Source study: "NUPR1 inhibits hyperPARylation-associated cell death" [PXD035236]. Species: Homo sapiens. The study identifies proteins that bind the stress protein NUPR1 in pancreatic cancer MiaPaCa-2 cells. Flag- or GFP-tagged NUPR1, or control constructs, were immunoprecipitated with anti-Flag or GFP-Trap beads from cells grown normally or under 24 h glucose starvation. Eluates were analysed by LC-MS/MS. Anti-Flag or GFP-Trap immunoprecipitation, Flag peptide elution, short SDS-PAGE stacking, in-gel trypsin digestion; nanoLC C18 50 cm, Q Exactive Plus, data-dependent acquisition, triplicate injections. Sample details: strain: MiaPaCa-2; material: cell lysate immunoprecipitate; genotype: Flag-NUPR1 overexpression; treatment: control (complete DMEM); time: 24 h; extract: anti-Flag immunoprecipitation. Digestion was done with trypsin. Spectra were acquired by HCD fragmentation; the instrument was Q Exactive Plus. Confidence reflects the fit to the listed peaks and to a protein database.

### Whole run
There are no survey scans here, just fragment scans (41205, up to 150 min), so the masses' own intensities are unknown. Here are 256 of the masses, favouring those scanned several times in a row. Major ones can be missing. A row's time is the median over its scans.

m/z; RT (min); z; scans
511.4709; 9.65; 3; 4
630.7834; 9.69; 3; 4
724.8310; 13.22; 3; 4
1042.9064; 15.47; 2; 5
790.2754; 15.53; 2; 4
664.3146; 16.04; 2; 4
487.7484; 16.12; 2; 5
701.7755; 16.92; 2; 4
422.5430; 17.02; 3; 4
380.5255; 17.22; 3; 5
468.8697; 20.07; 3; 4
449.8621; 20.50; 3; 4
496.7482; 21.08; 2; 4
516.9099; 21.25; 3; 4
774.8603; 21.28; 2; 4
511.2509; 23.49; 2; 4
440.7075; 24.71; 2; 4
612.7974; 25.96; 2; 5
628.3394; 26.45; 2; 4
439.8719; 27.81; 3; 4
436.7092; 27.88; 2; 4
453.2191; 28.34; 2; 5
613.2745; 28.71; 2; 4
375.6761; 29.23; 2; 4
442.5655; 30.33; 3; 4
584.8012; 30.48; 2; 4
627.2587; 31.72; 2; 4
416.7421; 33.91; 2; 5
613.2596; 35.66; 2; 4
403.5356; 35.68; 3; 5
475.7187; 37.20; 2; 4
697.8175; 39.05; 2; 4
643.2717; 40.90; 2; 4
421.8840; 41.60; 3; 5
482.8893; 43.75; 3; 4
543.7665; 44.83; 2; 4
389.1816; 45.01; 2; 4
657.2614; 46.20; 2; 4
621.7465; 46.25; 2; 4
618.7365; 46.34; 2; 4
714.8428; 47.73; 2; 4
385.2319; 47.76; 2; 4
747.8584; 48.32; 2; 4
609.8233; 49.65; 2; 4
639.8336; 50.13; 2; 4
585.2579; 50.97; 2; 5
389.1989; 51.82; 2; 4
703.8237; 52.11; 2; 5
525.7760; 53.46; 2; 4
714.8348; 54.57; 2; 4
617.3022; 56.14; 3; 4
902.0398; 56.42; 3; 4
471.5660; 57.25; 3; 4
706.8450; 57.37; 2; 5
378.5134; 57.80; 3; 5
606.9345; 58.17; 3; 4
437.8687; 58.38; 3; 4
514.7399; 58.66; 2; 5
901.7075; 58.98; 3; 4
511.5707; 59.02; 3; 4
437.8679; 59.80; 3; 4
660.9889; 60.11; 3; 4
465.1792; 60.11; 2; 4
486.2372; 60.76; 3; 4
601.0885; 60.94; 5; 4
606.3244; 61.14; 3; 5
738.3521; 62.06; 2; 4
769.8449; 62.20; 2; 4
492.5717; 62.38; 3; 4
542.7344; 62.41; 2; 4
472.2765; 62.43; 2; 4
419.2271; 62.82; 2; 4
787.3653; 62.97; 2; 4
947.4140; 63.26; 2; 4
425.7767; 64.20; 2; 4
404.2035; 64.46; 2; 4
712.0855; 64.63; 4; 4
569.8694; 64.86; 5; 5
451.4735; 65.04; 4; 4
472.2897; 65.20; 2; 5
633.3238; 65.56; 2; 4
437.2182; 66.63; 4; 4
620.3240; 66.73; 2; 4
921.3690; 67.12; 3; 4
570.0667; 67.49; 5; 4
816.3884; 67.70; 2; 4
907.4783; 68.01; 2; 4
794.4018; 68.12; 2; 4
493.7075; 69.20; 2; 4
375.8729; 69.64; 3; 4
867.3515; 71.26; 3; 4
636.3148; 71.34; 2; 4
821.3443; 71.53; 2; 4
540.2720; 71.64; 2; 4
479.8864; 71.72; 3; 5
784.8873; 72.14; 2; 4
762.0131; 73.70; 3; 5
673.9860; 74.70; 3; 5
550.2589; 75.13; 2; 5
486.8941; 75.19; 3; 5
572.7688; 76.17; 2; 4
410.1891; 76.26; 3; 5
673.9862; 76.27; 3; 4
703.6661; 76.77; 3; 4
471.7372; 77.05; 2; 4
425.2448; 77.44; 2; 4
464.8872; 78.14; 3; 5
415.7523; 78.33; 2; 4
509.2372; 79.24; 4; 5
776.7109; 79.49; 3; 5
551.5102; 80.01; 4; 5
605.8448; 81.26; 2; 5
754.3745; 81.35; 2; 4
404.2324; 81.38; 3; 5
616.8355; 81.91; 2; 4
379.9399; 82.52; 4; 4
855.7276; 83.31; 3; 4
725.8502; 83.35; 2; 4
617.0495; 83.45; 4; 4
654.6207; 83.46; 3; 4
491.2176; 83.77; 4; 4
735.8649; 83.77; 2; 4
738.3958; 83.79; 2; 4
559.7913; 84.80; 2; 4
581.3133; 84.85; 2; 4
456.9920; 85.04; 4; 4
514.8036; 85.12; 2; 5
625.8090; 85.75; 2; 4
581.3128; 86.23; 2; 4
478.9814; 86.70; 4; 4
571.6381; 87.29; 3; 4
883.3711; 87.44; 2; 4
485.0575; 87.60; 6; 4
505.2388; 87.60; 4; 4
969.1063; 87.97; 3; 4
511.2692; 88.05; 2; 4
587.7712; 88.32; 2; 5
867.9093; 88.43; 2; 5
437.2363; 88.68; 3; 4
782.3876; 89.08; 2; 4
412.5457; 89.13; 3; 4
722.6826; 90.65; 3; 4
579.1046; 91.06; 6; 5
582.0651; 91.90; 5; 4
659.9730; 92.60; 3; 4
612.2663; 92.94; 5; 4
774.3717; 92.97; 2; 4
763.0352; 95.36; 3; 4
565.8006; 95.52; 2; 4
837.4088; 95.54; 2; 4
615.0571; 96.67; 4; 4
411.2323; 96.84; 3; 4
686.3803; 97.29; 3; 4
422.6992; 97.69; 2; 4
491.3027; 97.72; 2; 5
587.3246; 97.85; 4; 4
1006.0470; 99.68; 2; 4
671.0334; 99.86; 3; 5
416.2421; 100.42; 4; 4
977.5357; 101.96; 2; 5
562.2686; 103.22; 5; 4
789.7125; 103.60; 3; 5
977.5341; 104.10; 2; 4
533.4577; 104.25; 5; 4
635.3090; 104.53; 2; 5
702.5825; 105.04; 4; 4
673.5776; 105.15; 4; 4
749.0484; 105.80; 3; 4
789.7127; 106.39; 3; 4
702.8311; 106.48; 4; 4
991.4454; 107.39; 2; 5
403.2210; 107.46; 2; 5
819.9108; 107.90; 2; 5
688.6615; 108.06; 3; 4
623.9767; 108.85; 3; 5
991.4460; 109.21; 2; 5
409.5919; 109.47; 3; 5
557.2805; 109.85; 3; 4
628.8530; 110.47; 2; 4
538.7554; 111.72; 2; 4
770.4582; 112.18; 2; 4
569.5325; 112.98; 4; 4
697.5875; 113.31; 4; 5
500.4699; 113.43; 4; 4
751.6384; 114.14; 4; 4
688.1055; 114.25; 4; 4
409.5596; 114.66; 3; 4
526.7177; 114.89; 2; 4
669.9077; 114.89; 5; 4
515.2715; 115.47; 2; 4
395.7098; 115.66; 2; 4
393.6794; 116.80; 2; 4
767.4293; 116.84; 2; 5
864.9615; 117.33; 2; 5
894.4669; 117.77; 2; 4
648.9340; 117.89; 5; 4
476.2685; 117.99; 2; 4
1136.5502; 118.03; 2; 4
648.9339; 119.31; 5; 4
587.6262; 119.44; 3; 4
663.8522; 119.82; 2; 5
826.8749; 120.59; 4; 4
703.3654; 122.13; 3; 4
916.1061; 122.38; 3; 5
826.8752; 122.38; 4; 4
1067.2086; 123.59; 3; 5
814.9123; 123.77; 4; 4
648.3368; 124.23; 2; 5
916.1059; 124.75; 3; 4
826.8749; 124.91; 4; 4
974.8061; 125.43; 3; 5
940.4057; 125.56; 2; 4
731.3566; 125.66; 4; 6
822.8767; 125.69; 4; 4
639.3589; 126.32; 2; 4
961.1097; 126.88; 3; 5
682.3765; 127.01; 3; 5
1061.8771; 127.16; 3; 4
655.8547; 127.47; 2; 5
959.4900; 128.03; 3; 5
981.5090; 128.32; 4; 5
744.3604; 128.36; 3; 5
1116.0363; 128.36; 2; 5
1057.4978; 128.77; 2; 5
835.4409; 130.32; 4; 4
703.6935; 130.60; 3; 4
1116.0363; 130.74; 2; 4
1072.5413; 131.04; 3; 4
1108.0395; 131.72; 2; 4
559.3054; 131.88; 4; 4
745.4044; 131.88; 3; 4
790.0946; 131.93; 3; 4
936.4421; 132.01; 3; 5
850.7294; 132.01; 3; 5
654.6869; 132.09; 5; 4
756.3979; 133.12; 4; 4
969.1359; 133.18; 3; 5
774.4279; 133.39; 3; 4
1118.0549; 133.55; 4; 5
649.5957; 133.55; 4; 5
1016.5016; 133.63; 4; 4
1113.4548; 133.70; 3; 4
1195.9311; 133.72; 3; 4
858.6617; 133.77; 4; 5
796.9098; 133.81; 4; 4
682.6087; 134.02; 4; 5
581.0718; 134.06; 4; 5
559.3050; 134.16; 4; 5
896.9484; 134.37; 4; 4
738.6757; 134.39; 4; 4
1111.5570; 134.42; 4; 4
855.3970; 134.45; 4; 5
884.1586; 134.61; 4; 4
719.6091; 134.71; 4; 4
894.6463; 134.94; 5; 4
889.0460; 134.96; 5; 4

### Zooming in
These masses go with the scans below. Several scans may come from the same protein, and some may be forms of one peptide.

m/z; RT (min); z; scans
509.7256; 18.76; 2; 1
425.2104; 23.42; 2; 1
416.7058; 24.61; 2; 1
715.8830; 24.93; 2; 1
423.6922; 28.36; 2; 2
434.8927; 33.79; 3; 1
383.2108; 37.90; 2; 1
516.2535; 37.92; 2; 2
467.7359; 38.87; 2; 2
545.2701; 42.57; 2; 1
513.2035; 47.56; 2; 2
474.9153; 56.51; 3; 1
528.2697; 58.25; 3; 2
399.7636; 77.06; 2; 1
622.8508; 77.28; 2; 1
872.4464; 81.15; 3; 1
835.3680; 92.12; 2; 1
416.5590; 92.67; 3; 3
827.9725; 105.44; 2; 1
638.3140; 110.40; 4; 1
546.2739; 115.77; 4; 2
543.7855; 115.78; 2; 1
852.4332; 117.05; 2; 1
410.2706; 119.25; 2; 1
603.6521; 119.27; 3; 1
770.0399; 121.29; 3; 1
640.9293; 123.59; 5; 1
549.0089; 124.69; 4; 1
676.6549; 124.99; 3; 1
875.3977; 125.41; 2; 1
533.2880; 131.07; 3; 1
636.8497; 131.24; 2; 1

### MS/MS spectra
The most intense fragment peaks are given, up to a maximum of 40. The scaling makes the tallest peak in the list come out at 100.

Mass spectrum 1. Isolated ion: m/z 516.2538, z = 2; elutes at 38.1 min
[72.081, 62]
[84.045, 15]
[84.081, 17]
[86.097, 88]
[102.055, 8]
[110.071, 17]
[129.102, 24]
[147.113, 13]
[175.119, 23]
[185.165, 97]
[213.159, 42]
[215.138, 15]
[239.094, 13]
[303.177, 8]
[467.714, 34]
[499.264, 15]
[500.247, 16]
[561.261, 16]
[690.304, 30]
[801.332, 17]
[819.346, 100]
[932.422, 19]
First choice: VLEEEEQR
P(correct): 99%
Protein: Caldesmon (CALD1, Q05682)
Ions assigned: 72.081 imm V, 84.045 imm E-H2O, 86.097 imm L/I, 102.055 imm E, 175.119 y1, 185.165 a2, 213.159 b2, 303.177 y2, 561.261 y4, 690.304 y5, 801.332 y6-H2O, 819.346 y6, 932.422 y7

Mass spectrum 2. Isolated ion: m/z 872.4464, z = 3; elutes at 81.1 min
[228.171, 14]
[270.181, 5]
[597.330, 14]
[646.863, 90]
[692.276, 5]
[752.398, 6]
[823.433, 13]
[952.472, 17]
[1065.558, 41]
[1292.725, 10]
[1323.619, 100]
First choice: MFFFHVQDLASVINTLTELFSR
P(correct): 60%
Alternative assignments: none of these, 40%
Protein: Uncharacterized protein C12orf60 (C12orf60, Q5U649), if the peptide is right
Ions assigned: 597.330 y10++, 646.863 y11++, 752.398 y6, 1292.725 y11, 1323.619 b11

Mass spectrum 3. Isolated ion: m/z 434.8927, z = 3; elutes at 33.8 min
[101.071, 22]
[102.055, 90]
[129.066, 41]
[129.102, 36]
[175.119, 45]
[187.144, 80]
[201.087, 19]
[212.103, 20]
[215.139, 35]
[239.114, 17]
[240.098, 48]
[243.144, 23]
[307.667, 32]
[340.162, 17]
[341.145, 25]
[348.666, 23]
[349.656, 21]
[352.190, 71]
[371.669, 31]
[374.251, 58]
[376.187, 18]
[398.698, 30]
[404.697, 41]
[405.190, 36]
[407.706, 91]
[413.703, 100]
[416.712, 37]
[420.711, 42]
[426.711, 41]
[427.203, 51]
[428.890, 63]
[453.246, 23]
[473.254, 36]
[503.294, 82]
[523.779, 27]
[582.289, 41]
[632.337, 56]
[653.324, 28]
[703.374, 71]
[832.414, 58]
First choice: QQTLEAEEAKR
P(correct): 99%
Protein: Drebrin (DBN1, Q16643)
Ions assigned: 101.071 a1, 102.055 imm E, 175.119 y1, 187.144 internal TL-CO, 201.087 internal EA, 215.139 internal TL, 239.114 b2-H2O, 240.098 b2-NH3, 243.144 y4-H2O++, 307.667 y5-H2O++, 340.162 b3-H2O, 341.145 b3-NH3, 352.190 y6++, 374.251 y3, 407.706 y7-H2O++, 416.712 y7++, 428.890 parent-H2O+++, 453.246 b4-H2O, 473.254 y8++, 503.294 y4, 523.779 y9++, 582.289 b5-H2O, 632.337 y5, 653.324 b6-H2O, 703.374 y6, 832.414 y7

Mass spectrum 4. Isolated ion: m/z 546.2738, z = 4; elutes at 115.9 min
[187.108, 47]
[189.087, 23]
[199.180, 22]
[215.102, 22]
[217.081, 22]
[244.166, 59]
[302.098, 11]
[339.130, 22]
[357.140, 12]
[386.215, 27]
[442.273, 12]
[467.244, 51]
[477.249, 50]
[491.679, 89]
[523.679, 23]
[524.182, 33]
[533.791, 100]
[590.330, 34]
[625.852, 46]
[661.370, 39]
First choice: SESEVEEAAAIIAQRPDNPR
P(correct): 90%
Protein: Drebrin (DBN1, Q16643)
Ions assigned: 189.087 a2, 217.081 b2, 386.215 y3, 477.249 y8++, 533.791 y9++, 590.330 y10++, 625.852 y11++, 661.370 y12++

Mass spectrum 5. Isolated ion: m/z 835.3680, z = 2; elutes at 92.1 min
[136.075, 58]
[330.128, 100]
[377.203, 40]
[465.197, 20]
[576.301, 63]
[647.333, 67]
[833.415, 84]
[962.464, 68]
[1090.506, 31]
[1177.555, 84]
First choice: VDDYSQEWAAQTEK
P(correct): 99%
Protein: DNA-directed RNA polymerase I subunit RPA1 (POLR1A, O95602)
Ions assigned: 136.075 imm Y, 330.128 b3, 377.203 y3, 576.301 y5, 647.333 y6, 833.415 y7, 962.464 y8, 1090.506 y9, 1177.555 y10

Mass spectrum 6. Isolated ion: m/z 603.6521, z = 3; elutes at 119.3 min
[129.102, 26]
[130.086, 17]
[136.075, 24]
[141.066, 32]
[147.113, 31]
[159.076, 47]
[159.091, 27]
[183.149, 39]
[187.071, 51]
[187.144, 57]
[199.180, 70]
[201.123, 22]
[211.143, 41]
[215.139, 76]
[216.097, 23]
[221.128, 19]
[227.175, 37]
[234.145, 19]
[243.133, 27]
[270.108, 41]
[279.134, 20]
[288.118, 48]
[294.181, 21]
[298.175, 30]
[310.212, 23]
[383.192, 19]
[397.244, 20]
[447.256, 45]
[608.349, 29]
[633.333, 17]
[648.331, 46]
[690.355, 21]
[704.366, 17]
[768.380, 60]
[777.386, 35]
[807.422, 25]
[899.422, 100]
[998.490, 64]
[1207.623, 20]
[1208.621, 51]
First choice: GETLLSPLVMC[Carbamidomethyl]GPHGLK
P(correct): 99%
Protein: Tight junction protein 1 (TJP1, Q07157)
Ions assigned: 129.102 y1-H2O, 130.086 y1-NH3, 147.113 y1, 159.076 a2, 183.149 internal PL-CO, 187.071 b2, 187.144 internal TL-CO, 199.180 internal LL-CO, 201.123 internal LS, 211.143 internal PL, 215.139 internal TL, 227.175 internal LL, 270.108 b3-H2O, 288.118 b3, 298.175 internal LSP, 310.212 internal PLV, 383.192 b4-H2O, 397.244 internal SPLV, 608.349 y6, 648.331 y12++, 768.380 y7, 899.422 y8, 998.490 y9, 1208.621 y11

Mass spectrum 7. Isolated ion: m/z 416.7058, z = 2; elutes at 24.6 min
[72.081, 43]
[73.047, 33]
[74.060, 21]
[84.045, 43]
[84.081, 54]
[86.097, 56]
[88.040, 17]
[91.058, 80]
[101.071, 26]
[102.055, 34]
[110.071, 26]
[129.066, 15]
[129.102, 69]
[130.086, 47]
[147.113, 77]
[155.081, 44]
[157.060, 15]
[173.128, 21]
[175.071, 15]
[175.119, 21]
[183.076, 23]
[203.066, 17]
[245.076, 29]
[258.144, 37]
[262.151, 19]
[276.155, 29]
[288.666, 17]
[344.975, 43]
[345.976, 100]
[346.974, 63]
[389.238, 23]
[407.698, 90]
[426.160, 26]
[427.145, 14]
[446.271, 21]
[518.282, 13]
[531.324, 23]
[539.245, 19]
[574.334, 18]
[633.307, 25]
First choice: QADEIEK
P(correct): 99%
Protein: Actin-related protein 2/3 complex subunit 4 (ARPC4, P59998)
Ions assigned: 84.045 imm E-H2O, 84.081 imm K-NH3, 86.097 imm L/I, 88.040 imm D, 101.071 a1, 102.055 imm E, 129.102 y1-H2O, 130.086 y1-NH3, 147.113 y1, 183.076 b2-NH3, 258.144 y2-H2O, 276.155 y2, 389.238 y3, 407.698 parent-H2O++, 426.160 b4-H2O, 427.145 b4-NH3, 518.282 y4, 539.245 b5-H2O, 633.307 y5

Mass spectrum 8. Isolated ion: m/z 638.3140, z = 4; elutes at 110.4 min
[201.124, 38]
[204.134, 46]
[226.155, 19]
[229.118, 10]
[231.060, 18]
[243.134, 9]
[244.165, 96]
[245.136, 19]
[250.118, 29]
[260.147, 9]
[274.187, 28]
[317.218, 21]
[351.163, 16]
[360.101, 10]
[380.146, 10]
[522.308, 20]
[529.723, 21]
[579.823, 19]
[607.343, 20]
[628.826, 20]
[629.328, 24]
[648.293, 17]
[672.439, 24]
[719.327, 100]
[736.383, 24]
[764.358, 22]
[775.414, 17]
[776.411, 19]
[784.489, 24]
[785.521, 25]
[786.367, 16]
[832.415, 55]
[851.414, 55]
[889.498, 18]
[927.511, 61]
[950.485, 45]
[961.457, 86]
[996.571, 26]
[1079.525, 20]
First choice: not identified

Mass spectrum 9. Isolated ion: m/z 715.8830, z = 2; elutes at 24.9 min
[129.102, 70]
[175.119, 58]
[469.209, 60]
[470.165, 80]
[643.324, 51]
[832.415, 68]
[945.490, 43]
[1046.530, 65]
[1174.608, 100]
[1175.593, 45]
First choice: KQQTLEAEEAKR
P(correct): 90%
Protein: Drebrin (DBN1, Q16643)
Ions assigned: 175.119 y1, 643.324 y11-NH3++, 832.415 y7, 945.490 y8, 1046.530 y9, 1174.608 y10

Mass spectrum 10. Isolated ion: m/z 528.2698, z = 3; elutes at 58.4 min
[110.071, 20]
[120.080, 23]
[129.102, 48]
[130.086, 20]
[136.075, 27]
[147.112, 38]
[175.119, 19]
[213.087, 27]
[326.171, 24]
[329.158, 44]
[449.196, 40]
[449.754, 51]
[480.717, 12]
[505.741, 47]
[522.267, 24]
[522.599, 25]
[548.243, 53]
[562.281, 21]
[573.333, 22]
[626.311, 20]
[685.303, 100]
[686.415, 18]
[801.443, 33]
First choice: FREDHPDLIQNAK
P(correct): 99%
Protein: Nucleolar transcription factor 1 (UBTF, P17480)
Ions assigned: 110.071 imm H, 120.080 imm F, 129.102 y1-H2O, 130.086 y1-NH3, 147.112 y1, 213.087 internal PD, 326.171 internal PDL, 449.196 b7++, 449.754 y8++, 505.741 b8++, 522.267 parent-H2O+++, 522.599 parent-NH3+++, 548.243 b4, 562.281 b9++, 573.333 y5, 626.311 b10++, 685.303 b5, 686.415 y6, 801.443 y7

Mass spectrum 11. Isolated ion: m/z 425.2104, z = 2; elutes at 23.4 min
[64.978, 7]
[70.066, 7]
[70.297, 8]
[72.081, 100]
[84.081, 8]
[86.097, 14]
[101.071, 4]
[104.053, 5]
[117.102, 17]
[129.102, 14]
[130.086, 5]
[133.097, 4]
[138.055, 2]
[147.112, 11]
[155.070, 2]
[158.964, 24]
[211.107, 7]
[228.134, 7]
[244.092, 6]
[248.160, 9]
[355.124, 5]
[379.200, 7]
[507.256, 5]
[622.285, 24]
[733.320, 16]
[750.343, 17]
First choice: VQDQMTK
P(correct): 99%
Protein: Nucleoporin p54 (NUP54, Q7Z3B4)
Ions assigned: 72.081 imm V, 84.081 imm K-NH3, 101.071 imm Q, 104.053 imm M, 129.102 y1-H2O, 130.086 y1-NH3, 147.112 y1, 211.107 b2-NH3, 228.134 b2, 244.092 internal QD, 248.160 y2, 379.200 y3, 507.256 y4, 622.285 y5, 733.320 y6-NH3, 750.343 y6

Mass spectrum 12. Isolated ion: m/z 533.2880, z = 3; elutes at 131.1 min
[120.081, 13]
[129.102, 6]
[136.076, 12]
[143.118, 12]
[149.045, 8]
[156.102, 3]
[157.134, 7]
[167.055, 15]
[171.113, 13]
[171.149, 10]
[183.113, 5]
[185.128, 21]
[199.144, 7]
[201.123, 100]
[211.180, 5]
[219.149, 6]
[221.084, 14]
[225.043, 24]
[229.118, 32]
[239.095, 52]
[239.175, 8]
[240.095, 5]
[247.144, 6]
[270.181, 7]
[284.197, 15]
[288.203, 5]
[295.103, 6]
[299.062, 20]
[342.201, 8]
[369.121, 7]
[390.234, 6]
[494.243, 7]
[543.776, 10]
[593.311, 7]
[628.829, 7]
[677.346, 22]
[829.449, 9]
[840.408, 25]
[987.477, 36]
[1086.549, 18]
First choice: DLLAVVFYGTEKDK
P(correct): 99%
Protein: X-ray repair cross-complementing protein 6 (XRCC6, P12956)
Ions assigned: 120.081 imm F, 129.102 y1-H2O, 136.076 imm Y, 143.118 internal AV-CO, 157.134 internal LA-CO, 171.113 internal AV, 171.149 internal VV-CO, 185.128 internal LA, 199.144 internal VV, 201.123 a2, 219.149 internal VF-CO, 229.118 b2, 247.144 internal VF, 270.181 internal AVV, 284.197 internal LAV, 342.201 b3, 390.234 y3, 494.243 y8++, 543.776 y9++, 593.311 y10++, 628.829 y11++, 677.346 y6, 840.408 y7, 987.477 y8, 1086.549 y9

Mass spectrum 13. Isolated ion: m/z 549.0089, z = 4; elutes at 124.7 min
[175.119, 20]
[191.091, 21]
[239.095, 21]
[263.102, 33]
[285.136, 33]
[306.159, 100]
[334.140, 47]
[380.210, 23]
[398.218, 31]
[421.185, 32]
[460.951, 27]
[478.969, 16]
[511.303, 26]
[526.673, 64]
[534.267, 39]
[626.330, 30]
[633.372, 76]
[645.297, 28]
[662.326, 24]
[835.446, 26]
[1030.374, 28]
First choice: HFILDEC[Carbamidomethyl]DKMLEQLDMR
P(correct): 99%
Protein: Spliceosome RNA helicase DDX39B (DDX39B, Q13838)
Ions assigned: 175.119 y1, 285.136 b2, 306.159 y2, 380.210 b3-H2O, 398.218 b3, 421.185 y3, 511.303 b4, 534.267 y4, 626.330 b5, 662.326 y5

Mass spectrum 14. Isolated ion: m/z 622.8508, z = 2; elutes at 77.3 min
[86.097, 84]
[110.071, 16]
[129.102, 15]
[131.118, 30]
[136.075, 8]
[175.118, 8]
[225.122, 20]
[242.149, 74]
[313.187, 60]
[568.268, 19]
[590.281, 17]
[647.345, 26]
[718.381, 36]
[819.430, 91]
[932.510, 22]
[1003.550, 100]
First choice: LQAITASSANLR
P(correct): 99%
Protein: Lysine-specific demethylase 2A (KDM2A, Q9Y2K7)
Ions assigned: 86.097 imm L/I, 175.118 y1, 225.122 b2-NH3, 242.149 b2, 313.187 b3, 647.345 y6, 718.381 y7, 819.430 y8, 932.510 y9, 1003.550 y10

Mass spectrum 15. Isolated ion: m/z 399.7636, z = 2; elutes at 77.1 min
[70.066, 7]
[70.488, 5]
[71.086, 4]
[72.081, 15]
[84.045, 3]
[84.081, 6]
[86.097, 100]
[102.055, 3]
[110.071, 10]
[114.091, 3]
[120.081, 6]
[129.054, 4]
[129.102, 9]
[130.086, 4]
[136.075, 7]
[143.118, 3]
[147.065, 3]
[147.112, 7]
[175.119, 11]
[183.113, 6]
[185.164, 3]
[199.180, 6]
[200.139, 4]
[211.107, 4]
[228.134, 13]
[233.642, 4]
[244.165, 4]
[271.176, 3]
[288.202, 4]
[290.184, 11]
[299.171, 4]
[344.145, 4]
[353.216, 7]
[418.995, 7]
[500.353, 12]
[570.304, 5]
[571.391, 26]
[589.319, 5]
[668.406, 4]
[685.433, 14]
First choice: LNAVLIR
P(correct): 99%
Protein: Rho guanine nucleotide exchange factor 11 (ARHGEF11, O15085)
Ions assigned: 72.081 imm V, 86.097 imm L/I, 175.119 y1, 200.139 a2, 211.107 b2-NH3, 228.134 b2, 271.176 a3, 288.202 y2, 299.171 b3, 500.353 y4, 571.391 y5, 668.406 y6-NH3, 685.433 y6

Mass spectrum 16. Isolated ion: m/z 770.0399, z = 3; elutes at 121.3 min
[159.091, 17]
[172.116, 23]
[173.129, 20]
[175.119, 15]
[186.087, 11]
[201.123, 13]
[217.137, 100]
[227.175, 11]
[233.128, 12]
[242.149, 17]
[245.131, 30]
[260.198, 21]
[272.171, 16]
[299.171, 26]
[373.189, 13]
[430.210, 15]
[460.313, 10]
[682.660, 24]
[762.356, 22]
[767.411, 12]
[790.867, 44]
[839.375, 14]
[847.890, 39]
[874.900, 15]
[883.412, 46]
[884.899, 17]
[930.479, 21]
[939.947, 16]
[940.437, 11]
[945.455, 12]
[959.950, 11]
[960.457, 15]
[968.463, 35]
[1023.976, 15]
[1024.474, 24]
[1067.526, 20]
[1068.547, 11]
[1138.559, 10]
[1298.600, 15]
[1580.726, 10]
First choice: MLQGLANGPQC[Carbamidomethyl]AHYC[Carbamidomethyl]FSLLK
P(correct): 99%
Protein: Nuclear pore complex protein Nup205 (NUP205, Q92621)
Ions assigned: 173.129 internal SL-CO, 186.087 internal QG, 201.123 internal SL, 217.137 a2, 227.175 internal LL, 242.149 internal LQ, 245.131 b2, 260.198 y2, 299.171 internal LQG, 373.189 b3, 430.210 b4, 460.313 y4, 762.356 y12++, 767.411 y6, 790.867 y13++, 839.375 y14-NH3++, 847.890 y14++, 874.900 y15-NH3++, 883.412 y15++, 930.479 y7, 939.947 y16++, 959.950 y17-NH3++, 960.457 y17-NH3++ isotope, 968.463 y17++, 1023.976 y18-NH3++, 1024.474 y18-NH3++ isotope, 1067.526 y8, 1138.559 y9, 1298.600 y10, 1580.726 y13

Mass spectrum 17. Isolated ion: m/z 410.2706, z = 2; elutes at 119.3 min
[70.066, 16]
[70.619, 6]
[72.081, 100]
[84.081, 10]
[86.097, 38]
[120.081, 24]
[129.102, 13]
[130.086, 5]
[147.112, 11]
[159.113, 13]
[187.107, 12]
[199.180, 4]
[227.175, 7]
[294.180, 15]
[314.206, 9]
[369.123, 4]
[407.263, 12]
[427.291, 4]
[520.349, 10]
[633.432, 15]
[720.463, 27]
First choice: VSILLFK
P(correct): 99%
Protein: Phospholipase D2 (PLD2, O14939) (or a close relative)
Ions assigned: 72.081 imm V, 84.081 imm K-NH3, 86.097 imm L/I, 120.081 imm F, 129.102 y1-H2O, 130.086 y1-NH3, 147.112 y1, 159.113 a2, 187.107 b2, 199.180 internal IL-CO, 227.175 internal IL, 294.180 y2, 314.206 internal SIL, 407.263 y3, 427.291 internal SILL, 520.349 y4, 633.432 y5, 720.463 y6

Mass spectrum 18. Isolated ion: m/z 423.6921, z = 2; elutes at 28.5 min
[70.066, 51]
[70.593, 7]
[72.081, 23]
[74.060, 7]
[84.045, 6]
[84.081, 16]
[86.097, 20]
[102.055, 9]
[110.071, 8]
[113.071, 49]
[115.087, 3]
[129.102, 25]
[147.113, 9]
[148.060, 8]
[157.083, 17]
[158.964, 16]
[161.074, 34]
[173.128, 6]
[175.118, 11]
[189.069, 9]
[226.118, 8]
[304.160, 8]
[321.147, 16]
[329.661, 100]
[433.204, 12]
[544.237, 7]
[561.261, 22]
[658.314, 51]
First choice: GMPQEER
P(correct): 99%
Protein: Spliceosome RNA helicase DDX39B (DDX39B, Q13838)
Ions assigned: 70.066 imm P, 84.045 imm E-H2O, 102.055 imm E, 161.074 a2, 175.118 y1, 189.069 b2, 226.118 internal PQ, 304.160 y2, 321.147 y5-NH3++, 329.661 y5++, 433.204 y3, 544.237 y4-NH3, 561.261 y4, 658.314 y5

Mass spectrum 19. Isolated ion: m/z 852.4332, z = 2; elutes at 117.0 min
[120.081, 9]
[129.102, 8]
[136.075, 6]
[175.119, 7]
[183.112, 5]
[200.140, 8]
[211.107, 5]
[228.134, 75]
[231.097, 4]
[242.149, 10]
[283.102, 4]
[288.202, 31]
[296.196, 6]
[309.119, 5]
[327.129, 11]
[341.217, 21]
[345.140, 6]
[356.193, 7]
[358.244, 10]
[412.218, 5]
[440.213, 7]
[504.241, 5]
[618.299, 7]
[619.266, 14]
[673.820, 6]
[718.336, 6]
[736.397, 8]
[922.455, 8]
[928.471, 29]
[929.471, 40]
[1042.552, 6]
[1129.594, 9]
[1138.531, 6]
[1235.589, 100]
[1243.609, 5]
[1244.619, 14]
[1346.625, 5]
First choice: LNIQPSEADYAVDIR
P(correct): 99%
Protein: UDP-glucose:glycoprotein glucosyltransferase 1 (UGGT1, Q9NYU2)
Ions assigned: 136.075 imm Y, 175.119 y1, 200.140 a2, 211.107 b2-NH3, 228.134 b2, 242.149 internal IQ, 288.202 y2, 341.217 b3, 356.193 internal NIQ, 618.299 y11++, 736.397 y6, 922.455 y8, 1138.531 y10, 1235.589 y11, 1346.625 y12-NH3

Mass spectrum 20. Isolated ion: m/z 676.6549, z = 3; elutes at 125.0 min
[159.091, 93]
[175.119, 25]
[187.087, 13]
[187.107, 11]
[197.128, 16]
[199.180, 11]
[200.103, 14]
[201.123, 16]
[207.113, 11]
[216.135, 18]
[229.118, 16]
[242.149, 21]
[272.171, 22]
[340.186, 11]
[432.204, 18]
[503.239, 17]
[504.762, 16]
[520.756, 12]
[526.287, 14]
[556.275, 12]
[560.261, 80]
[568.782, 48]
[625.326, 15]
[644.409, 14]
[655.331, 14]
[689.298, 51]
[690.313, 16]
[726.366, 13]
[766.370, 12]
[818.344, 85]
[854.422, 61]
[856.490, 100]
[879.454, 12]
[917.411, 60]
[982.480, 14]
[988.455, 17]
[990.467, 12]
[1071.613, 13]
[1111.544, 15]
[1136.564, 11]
First choice: SPLEVEAQWAVEEGAC[Carbamidomethyl]PR
P(correct): 98%
Protein: Taperin (TPRN, Q4KMQ1)
Ions assigned: 159.091 imm W, 175.119 y1, 200.103 internal AQ, 201.123 internal EV-CO, 229.118 internal EV, 272.171 y2, 340.186 internal PLE, 432.204 y3, 503.239 y4, 526.287 b5, 560.261 y5, 655.331 b6, 689.298 y6, 726.366 b7, 818.344 y7, 854.422 b8, 917.411 y8, 988.455 y9, 1111.544 b10
Probably mixed in: KLHEEEIQELQAQIQEQHVQIDVDVSKPDLTAALR/6 at m/z 676.03, with 644.409 y6, 766.370 b6, 856.490 y8, 879.454 b7, 1071.613 y10, 1136.564 b9

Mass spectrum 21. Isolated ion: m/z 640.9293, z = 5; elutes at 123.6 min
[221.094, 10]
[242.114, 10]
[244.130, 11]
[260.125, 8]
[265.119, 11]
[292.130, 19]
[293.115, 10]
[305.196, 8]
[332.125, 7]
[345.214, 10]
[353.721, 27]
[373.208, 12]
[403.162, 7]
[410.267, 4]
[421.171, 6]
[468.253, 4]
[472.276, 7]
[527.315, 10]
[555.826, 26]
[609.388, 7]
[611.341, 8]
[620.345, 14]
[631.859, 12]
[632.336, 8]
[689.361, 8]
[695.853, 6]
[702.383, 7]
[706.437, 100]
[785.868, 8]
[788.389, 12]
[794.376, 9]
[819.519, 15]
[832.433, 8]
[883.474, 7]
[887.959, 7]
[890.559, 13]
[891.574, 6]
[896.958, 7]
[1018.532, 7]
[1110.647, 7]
First choice: unidentified
Part of the spectrum fits: TTGIVM[Oxidation]DSGDGVTHTVPIYEGYALPHAILR/5 at m/z 640.73, with 260.125 b3, 373.208 b4, 472.276 b5, 706.437 y6, 819.519 y7, 890.559 y8, 1110.647 y10

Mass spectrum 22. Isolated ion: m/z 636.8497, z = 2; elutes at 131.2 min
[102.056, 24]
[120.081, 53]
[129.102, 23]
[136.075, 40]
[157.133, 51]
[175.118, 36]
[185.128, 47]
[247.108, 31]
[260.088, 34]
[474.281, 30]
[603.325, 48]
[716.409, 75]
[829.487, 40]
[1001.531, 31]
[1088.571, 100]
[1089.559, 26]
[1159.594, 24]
First choice: LASD[Carbamidomethyl]LLEWIR
P(correct): 90%
Protein: Alpha-actinin-4 (ACTN4, O43707) (or a close relative)
Ions assigned: 102.056 imm E, 157.133 a2, 175.118 y1, 185.128 b2, 260.088 internal SD[Carbamidomethyl], 474.281 y3, 603.325 y4, 716.409 y5, 829.487 y6, 1001.531 y7, 1088.571 y8, 1159.594 y9

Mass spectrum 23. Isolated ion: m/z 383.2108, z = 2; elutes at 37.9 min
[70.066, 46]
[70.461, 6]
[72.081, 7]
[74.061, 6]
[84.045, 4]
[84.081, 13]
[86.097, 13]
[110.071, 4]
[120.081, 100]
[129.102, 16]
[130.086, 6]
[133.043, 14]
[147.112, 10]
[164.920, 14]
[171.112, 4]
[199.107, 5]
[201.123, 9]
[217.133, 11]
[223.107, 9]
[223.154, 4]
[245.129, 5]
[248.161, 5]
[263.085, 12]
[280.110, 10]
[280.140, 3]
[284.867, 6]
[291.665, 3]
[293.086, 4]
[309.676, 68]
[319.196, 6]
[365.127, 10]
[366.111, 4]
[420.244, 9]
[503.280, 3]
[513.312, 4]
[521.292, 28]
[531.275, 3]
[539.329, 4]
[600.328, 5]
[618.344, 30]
First choice: FPTTATK
P(correct): 99%
Protein: Protein phosphatase 1 regulatory subunit 12A (PPP1R12A, O14974)
Ions assigned: 70.066 imm P, 74.061 imm T, 84.081 imm K-NH3, 120.081 imm F, 129.102 y1-H2O, 130.086 y1-NH3, 147.112 y1, 171.112 internal PT-CO, 199.107 internal PT, 217.133 a2, 245.129 b2, 248.161 y2, 309.676 y6++, 319.196 y3, 420.244 y4, 503.280 y5-H2O, 521.292 y5, 600.328 y6-H2O, 618.344 y6

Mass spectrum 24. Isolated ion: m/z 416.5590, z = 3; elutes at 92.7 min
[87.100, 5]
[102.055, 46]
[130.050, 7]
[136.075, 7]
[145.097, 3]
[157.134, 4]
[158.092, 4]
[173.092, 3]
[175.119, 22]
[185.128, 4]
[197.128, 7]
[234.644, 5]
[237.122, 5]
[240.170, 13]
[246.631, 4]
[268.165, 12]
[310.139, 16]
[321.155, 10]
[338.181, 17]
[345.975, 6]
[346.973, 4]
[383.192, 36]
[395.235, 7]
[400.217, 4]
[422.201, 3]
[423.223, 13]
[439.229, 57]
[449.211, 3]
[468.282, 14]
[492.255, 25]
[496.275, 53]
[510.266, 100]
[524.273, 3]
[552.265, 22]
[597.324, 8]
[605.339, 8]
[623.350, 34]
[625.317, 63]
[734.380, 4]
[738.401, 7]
First choice: DVPLAELTFSR
P(correct): 80%
Alternative assignments: none of these, 20%
Protein: Intermembrane lipid transfer protein VPS13D (VPS13D, Q5THJ4), if the peptide is right
Ions assigned: 102.055 imm E, 157.134 internal LA-CO, 158.092 y1-NH3, 175.119 y1, 185.128 internal LA, 197.128 internal VP, 246.631 y4-H2O++, 468.282 a5, 492.255 y4-H2O, 496.275 b5, 510.266 y4, 597.324 a6, 605.339 y5-H2O, 623.350 y5, 625.317 b6, 734.380 y6-H2O, 738.401 b7

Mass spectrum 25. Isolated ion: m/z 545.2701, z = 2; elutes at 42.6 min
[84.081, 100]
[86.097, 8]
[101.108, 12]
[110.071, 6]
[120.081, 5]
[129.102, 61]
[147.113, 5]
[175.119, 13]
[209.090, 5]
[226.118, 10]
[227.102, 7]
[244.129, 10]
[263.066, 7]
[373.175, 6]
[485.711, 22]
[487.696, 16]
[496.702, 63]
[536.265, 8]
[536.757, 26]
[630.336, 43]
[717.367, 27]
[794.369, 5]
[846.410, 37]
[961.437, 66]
First choice: KDESPATWR
P(correct): 99%
Protein: Protein phosphatase 1 regulatory subunit 12A (PPP1R12A, O14974)
Ions assigned: 84.081 imm K-NH3, 101.108 a1, 175.119 y1, 226.118 b2-H2O, 227.102 b2-NH3, 244.129 b2, 373.175 b3, 536.265 parent-H2O++, 536.757 parent-NH3++, 630.336 y5, 717.367 y6, 846.410 y7, 961.437 y8

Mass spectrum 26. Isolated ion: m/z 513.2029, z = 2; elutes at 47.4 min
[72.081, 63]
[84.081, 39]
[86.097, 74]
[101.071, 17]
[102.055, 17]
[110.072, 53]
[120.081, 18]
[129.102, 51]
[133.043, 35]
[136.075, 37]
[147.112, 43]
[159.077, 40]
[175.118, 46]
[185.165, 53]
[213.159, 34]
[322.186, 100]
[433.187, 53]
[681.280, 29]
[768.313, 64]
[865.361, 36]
First choice: C[Carbamidomethyl]PSDEDFR
P(correct): 99%
Protein: RNA-binding protein 12B (RBM12B, Q8IXT5)
Ions assigned: 102.055 imm E, 120.081 imm F, 133.043 a1, 175.118 y1, 322.186 y2, 433.187 y7++, 681.280 y5, 768.313 y6, 865.361 y7

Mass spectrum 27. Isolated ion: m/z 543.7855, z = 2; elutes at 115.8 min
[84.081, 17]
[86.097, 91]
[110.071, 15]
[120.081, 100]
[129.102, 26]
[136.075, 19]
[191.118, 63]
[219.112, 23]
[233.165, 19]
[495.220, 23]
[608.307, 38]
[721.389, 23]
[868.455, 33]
First choice: AFFIIC[Carbamidomethyl]TSK
P(correct): 99%
Protein: Rho guanine nucleotide exchange factor 11 (ARHGEF11, O15085)
Ions assigned: 84.081 imm K-NH3, 86.097 imm L/I, 120.081 imm F, 129.102 y1-H2O, 191.118 a2, 219.112 b2, 495.220 y4, 608.307 y5, 721.389 y6, 868.455 y7

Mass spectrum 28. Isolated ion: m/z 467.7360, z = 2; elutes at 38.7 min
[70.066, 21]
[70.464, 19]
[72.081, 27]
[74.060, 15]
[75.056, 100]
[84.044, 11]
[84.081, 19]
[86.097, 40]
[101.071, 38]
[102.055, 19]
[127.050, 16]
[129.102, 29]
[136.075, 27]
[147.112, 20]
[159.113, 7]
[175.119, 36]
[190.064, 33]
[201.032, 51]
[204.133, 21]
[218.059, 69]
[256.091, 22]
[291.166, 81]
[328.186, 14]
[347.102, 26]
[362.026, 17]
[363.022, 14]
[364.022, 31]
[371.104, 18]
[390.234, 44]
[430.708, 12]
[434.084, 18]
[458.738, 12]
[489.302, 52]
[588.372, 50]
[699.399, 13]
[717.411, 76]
First choice: GC[Carbamidomethyl]EVVVSGK
P(correct): 99%
Protein: Small ribosomal subunit protein uS3 (RPS3, P23396)
Ions assigned: 72.081 imm V, 84.044 imm E-H2O, 84.081 imm K-NH3, 102.055 imm E, 129.102 y1-H2O, 147.112 y1, 190.064 a2, 204.133 y2, 218.059 b2, 291.166 y3, 328.186 internal EVV, 347.102 b3, 390.234 y4, 430.708 y8-NH3++, 489.302 y5, 588.372 y6, 699.399 y7-H2O, 717.411 y7

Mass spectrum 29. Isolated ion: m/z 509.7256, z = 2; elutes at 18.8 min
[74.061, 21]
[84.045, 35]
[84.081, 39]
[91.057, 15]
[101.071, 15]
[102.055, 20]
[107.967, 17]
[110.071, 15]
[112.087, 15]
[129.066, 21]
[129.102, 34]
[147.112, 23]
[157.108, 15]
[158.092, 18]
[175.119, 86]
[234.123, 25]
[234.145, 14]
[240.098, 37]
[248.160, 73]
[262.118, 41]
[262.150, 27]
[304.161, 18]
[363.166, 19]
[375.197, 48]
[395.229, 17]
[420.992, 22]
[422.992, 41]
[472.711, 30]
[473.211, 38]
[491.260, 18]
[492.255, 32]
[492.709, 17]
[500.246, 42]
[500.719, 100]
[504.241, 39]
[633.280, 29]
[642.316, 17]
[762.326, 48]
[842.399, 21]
First choice: QQEEEAER
P(correct): 99%
Protein: Unconventional myosin-VI (MYO6, Q9UM54)
Ions assigned: 84.045 imm E-H2O, 101.071 a1, 102.055 imm E, 112.087 imm R-NH3, 157.108 y1-H2O, 158.092 y1-NH3, 175.119 y1, 240.098 b2-NH3, 304.161 y2, 375.197 y3, 500.719 parent-H2O++, 504.241 y4, 633.280 y5, 762.326 y6

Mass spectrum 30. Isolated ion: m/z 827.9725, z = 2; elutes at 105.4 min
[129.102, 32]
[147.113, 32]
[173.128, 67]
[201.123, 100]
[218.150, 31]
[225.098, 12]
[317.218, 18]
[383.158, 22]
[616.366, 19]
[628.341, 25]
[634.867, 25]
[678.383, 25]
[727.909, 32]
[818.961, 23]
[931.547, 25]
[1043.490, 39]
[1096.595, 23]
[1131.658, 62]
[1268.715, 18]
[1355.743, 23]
First choice: TVVSHSLTTLGLEVAK
P(correct): 99%
Protein: Lamina-associated polypeptide 2, isoform alpha (TMPO, P42166)
Ions assigned: 129.102 y1-H2O, 147.113 y1, 173.128 a2, 201.123 b2, 218.150 y2, 225.098 internal SH, 317.218 y3, 616.366 y6, 634.867 y12++, 678.383 y13++, 727.909 y14++, 818.961 parent-H2O++, 931.547 y9, 1096.595 b11, 1131.658 y11, 1268.715 y12, 1355.743 y13

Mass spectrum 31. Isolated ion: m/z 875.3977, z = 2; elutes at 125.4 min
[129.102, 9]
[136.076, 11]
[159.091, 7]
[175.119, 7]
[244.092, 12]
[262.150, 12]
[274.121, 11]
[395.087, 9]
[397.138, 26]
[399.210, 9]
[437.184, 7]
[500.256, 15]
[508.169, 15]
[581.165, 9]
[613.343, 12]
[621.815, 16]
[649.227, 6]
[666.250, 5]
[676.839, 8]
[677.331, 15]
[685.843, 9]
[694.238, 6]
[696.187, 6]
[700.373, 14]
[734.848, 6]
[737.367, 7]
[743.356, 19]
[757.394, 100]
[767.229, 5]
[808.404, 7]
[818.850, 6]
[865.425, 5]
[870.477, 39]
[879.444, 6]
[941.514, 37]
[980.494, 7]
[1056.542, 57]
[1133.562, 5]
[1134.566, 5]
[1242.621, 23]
First choice: IC[Trioxidation]DQWDALGSLTHSR
P(correct): 90%
Protein: Alpha-actinin-4 (ACTN4, O43707)
Ions assigned: 159.091 imm W, 175.119 y1, 244.092 internal DQ, 262.150 y2, 395.087 internal C[Trioxidation]DQ, 399.210 y3, 500.256 y4, 508.169 b4, 581.165 internal C[Trioxidation]DQW, 613.343 y5, 621.815 y11++, 676.839 y12-H2O++, 677.331 y12-NH3++, 685.843 y12++, 700.373 y6, 734.848 y13-NH3++, 743.356 y13++, 757.394 y7, 818.850 y14++, 870.477 y8, 941.514 y9, 1056.542 y10, 1242.621 y11

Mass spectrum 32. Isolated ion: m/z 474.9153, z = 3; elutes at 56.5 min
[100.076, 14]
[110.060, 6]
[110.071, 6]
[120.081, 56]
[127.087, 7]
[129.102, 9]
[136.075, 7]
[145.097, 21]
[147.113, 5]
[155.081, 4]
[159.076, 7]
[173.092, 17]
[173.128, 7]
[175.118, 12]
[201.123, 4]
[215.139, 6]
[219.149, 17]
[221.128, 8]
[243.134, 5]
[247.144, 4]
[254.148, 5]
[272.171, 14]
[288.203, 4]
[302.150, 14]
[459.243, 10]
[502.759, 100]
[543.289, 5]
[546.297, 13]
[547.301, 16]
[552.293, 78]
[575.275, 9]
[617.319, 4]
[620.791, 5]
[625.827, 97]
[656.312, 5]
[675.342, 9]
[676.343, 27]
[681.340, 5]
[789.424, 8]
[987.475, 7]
First choice: ATFVSSVRPESSR
P(correct): 99%
Protein: Taperin (TPRN, Q4KMQ1)
Ions assigned: 120.081 imm F, 145.097 a2, 155.081 b2-H2O, 173.092 b2, 175.118 y1, 219.149 internal FV-CO, 247.144 internal FV, 302.150 b3-H2O, 459.243 y8++, 502.759 y9++, 543.289 y10-H2O++, 552.293 y10++, 575.275 y5, 617.319 y11-NH3++, 625.827 y11++, 987.475 y9-NH3

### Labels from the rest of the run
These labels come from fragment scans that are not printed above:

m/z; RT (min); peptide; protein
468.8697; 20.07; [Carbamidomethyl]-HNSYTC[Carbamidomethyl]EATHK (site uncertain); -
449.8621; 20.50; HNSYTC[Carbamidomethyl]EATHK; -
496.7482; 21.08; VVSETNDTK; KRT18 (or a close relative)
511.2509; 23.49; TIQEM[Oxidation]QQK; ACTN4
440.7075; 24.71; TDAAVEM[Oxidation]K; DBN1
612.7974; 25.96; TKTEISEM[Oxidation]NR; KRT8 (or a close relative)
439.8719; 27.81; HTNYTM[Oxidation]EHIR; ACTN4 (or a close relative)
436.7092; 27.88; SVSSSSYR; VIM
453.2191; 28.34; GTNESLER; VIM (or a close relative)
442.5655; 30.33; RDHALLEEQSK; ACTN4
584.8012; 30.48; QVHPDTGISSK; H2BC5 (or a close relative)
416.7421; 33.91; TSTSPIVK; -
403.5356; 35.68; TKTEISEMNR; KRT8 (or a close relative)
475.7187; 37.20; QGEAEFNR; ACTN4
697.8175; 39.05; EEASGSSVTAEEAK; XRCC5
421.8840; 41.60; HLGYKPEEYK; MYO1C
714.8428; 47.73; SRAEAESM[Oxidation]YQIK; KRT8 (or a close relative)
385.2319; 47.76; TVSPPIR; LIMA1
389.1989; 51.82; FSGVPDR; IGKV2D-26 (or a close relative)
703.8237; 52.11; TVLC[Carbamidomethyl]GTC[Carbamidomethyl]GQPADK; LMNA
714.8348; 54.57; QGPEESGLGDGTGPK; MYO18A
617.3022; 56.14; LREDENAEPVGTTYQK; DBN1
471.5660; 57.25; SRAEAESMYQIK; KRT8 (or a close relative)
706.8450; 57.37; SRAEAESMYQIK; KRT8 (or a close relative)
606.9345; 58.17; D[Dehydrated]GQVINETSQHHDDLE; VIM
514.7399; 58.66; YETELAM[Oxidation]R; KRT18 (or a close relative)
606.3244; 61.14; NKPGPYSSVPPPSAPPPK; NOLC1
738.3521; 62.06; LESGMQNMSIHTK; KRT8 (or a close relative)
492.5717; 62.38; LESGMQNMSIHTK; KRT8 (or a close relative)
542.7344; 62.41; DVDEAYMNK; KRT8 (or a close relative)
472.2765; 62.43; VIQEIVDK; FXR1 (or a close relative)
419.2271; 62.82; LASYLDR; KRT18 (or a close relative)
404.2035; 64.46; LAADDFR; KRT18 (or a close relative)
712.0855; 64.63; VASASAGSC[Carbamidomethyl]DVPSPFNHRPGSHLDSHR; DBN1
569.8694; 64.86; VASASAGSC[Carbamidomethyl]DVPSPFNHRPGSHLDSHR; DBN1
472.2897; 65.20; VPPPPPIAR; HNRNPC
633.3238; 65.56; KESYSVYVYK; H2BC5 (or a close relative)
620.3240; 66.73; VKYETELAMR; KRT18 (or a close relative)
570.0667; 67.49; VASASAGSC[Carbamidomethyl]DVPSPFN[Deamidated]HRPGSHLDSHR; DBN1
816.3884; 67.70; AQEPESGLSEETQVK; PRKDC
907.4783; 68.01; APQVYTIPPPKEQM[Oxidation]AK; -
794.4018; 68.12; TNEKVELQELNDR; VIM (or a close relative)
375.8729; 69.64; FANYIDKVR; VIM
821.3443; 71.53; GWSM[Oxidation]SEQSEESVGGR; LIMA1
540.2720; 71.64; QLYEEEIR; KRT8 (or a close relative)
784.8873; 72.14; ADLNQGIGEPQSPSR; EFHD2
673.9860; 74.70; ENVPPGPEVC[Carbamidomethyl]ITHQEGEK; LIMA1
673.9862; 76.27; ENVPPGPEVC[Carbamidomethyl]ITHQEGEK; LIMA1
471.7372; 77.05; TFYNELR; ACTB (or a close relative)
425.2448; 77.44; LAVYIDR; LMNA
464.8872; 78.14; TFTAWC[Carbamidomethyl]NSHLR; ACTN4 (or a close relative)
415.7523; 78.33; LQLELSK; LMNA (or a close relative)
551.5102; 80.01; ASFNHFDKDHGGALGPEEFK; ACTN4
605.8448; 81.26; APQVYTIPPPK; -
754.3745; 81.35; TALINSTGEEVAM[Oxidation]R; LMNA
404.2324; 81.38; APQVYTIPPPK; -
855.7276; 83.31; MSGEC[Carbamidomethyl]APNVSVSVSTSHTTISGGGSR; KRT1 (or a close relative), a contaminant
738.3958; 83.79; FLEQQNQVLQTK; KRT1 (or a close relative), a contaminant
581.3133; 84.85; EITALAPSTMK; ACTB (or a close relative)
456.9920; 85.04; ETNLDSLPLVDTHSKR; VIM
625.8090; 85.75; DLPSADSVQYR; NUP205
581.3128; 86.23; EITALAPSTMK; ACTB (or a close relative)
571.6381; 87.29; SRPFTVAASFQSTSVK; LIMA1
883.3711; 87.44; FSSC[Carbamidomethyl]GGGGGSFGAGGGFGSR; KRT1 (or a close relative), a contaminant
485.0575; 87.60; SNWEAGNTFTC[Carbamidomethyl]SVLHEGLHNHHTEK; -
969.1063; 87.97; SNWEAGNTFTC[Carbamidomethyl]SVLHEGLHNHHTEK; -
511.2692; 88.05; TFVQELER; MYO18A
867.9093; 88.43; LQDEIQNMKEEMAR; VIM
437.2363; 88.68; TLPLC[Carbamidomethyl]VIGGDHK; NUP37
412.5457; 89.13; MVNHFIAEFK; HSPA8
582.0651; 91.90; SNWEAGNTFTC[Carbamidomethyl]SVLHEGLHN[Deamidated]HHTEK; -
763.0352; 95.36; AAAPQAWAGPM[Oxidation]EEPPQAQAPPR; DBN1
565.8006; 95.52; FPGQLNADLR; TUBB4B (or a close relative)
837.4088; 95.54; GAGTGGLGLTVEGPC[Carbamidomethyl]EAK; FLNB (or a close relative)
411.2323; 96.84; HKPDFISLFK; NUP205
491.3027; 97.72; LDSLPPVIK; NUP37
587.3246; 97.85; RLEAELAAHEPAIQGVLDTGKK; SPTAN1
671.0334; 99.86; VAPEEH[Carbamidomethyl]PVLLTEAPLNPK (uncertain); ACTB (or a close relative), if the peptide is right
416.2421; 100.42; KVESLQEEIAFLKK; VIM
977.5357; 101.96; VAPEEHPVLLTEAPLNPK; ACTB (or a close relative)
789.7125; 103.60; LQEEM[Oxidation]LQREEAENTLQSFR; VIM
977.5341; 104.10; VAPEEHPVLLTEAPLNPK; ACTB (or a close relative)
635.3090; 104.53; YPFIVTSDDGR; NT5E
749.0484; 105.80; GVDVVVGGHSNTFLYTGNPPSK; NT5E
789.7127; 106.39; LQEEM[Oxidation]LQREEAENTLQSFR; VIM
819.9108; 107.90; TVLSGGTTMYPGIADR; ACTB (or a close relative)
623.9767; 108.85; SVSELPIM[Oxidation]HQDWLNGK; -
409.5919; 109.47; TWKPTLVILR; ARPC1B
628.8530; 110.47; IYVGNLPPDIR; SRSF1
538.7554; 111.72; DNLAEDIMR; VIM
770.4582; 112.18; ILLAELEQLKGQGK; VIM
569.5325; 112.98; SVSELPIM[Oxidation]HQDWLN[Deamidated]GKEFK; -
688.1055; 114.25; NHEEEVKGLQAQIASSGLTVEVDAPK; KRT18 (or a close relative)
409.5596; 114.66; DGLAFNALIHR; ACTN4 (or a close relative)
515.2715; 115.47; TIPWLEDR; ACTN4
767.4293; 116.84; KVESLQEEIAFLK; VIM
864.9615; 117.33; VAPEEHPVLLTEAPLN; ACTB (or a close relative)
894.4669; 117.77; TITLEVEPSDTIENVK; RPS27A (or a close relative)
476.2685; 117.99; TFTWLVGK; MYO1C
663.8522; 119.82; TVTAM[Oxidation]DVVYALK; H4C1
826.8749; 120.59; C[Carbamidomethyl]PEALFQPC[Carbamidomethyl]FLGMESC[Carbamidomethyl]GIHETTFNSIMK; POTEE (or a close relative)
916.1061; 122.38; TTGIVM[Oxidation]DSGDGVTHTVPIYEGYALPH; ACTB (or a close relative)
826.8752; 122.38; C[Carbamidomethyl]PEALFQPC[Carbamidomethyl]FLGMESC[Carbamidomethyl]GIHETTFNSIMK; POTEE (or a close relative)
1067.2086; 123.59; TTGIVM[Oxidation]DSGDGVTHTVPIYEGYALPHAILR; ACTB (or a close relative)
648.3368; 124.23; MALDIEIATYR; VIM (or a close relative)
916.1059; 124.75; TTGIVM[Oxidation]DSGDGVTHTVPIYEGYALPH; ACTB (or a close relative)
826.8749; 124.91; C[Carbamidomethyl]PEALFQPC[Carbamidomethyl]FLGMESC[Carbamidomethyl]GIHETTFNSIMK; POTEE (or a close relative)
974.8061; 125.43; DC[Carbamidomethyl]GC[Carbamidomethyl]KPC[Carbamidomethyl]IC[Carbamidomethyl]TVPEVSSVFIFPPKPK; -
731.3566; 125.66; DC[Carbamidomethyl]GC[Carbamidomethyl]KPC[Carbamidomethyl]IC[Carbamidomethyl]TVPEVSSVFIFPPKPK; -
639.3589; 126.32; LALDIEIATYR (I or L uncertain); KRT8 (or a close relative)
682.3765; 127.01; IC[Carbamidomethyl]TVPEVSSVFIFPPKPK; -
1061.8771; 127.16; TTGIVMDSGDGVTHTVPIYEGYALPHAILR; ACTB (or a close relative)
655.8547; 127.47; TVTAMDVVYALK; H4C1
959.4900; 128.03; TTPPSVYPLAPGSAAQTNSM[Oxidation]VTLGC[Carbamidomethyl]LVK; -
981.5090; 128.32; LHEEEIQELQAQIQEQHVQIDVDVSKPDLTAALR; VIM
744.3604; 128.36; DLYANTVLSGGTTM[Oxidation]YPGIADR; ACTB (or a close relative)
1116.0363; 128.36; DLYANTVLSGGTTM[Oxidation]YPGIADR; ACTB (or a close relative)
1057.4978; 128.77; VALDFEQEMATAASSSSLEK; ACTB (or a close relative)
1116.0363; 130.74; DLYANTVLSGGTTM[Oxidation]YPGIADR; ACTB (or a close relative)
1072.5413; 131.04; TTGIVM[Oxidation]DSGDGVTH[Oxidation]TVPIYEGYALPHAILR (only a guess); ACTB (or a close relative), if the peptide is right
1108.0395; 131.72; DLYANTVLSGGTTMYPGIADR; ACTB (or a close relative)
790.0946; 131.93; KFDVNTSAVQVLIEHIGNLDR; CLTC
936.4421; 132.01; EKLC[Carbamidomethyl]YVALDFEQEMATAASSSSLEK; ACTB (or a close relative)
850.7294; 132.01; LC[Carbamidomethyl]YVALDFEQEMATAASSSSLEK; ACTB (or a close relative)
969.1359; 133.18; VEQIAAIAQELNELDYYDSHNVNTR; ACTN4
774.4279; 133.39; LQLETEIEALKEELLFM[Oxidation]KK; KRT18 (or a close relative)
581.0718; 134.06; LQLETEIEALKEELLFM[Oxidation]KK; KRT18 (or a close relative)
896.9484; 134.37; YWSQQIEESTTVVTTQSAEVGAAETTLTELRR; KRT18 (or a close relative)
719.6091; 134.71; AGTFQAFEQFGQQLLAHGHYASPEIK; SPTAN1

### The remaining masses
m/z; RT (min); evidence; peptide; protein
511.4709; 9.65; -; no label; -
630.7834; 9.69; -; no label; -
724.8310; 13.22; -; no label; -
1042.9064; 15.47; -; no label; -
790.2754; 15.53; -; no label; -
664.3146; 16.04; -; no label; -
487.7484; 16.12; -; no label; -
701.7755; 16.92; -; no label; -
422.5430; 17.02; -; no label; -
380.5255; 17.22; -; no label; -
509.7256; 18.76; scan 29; QQEEEAER; MYO6
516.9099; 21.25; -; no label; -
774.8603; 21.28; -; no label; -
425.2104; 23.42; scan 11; VQDQMTK; NUP54
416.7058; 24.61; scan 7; QADEIEK; ARPC4
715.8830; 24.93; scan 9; KQQTLEAEEAKR; DBN1
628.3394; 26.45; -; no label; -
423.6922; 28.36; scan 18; GMPQEER; DDX39B
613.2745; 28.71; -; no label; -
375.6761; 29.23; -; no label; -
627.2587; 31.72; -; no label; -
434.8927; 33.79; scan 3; QQTLEAEEAKR; DBN1
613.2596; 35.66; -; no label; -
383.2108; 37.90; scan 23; FPTTATK; PPP1R12A
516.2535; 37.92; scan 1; VLEEEEQR; CALD1
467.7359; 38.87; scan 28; GC[Carbamidomethyl]EVVVSGK; RPS3
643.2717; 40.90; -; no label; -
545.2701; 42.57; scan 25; KDESPATWR; PPP1R12A
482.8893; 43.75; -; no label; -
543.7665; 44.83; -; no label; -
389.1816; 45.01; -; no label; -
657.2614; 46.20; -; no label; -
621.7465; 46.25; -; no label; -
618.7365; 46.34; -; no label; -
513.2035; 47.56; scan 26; C[Carbamidomethyl]PSDEDFR; RBM12B
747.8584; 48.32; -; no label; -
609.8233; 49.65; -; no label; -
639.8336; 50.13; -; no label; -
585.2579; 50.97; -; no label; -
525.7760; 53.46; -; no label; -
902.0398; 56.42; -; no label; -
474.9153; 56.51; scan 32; ATFVSSVRPESSR; TPRN
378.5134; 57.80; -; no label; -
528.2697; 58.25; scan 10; FREDHPDLIQNAK; UBTF
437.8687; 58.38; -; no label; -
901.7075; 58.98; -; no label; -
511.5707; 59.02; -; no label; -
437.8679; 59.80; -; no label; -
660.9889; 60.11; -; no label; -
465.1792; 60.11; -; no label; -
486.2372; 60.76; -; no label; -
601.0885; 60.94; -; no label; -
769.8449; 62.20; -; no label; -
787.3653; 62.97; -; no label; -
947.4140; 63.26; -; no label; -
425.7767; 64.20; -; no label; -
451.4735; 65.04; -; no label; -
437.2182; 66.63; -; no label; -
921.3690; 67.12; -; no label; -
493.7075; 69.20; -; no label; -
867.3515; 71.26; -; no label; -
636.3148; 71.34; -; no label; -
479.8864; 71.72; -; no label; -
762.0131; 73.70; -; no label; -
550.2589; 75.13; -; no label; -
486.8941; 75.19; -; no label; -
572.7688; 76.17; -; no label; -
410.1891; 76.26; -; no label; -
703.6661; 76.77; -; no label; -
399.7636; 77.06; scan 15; LNAVLIR; ARHGEF11
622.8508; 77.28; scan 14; LQAITASSANLR; KDM2A
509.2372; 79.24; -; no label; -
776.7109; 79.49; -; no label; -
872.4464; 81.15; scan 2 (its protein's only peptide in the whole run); MFFFHVQDLASVINTLTELFSR (uncertain); C12orf60, if the peptide is right (rests on one peptide)
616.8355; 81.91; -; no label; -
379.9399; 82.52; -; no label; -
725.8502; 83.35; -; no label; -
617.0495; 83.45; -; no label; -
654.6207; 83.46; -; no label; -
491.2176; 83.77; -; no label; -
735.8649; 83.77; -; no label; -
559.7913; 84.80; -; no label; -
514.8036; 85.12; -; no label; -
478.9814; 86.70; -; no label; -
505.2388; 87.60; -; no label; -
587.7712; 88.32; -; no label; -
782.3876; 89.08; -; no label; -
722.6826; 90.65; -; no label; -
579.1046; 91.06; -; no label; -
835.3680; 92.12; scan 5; VDDYSQEWAAQTEK; POLR1A
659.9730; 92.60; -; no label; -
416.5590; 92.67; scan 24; DVPLAELTFSR (uncertain); VPS13D, if the peptide is right
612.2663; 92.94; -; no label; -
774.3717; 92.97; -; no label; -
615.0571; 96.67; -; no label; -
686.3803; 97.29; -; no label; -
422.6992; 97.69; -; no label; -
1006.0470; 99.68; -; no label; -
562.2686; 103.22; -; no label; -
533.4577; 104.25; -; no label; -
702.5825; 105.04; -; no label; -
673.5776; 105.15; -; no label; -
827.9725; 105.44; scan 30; TVVSHSLTTLGLEVAK; TMPO
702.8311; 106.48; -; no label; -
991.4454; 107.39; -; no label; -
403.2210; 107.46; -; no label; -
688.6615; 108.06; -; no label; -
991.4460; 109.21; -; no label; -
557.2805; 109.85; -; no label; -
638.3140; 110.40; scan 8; no label; -
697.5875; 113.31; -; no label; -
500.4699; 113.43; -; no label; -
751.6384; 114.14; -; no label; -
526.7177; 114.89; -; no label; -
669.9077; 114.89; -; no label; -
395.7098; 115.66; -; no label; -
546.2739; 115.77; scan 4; SESEVEEAAAIIAQRPDNPR; DBN1
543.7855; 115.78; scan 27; AFFIIC[Carbamidomethyl]TSK; ARHGEF11
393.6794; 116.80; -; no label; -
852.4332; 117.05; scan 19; LNIQPSEADYAVDIR; UGGT1
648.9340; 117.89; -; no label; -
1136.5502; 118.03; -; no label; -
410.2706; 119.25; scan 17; VSILLFK; PLD2 (or a close relative)
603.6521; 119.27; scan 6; GETLLSPLVMC[Carbamidomethyl]GPHGLK; TJP1
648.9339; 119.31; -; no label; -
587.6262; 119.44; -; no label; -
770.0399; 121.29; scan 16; MLQGLANGPQC[Carbamidomethyl]AHYC[Carbamidomethyl]FSLLK; NUP205
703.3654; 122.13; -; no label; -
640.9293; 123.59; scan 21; no label; -
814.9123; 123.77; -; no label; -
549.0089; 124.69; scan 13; HFILDEC[Carbamidomethyl]DKMLEQLDMR; DDX39B
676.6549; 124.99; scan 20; SPLEVEAQWAVEEGAC[Carbamidomethyl]PR; TPRN
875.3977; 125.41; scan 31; IC[Trioxidation]DQWDALGSLTHSR; ACTN4
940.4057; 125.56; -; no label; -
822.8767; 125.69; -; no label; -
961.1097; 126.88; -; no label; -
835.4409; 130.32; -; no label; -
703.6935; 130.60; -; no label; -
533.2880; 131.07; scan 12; DLLAVVFYGTEKDK; XRCC6
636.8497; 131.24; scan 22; LASD[Carbamidomethyl]LLEWIR; ACTN4 (or a close relative)
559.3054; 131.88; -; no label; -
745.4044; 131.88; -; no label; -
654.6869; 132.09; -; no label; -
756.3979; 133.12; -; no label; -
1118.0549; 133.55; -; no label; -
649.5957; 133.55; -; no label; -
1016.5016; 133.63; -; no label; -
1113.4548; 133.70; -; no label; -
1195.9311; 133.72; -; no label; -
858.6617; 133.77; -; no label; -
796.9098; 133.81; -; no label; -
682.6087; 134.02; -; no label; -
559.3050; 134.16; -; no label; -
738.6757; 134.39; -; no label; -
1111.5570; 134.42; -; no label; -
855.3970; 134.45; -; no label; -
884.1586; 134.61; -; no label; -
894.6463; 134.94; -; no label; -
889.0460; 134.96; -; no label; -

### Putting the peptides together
- Scans 3, 4 and 9: 3 peptides of Drebrin (DBN1, Q16643). These scans cover residues 238-249 and 272-291 of its 649 residues.
- Scans 13 and 18: 2 peptides of Spliceosome RNA helicase DDX39B (DDX39B, Q13838). These scans cover residues 192-208 and 320-326 of its 428 residues.
- Scans 15 and 27: 2 peptides of Rho guanine nucleotide exchange factor 11 (ARHGEF11, O15085). These scans cover residues 1028-1034 and 1042-1050 of its 1522 residues.
- Scans 20 and 32: 2 peptides of Taperin (TPRN, Q4KMQ1). These scans cover residues 384-401 and 637-649 of its 711 residues.
- Scans 22 and 31: 2 peptides of Alpha-actinin-4 (ACTN4, O43707). These scans cover residues 301-310 and 498-512 of its 911 residues. 1 of the peptides could also come from a close relative.
- Scans 23 and 25: 2 peptides of Protein phosphatase 1 regulatory subunit 12A (PPP1R12A, O14974). These scans cover residues 414-420 and 429-437 of its 1030 residues.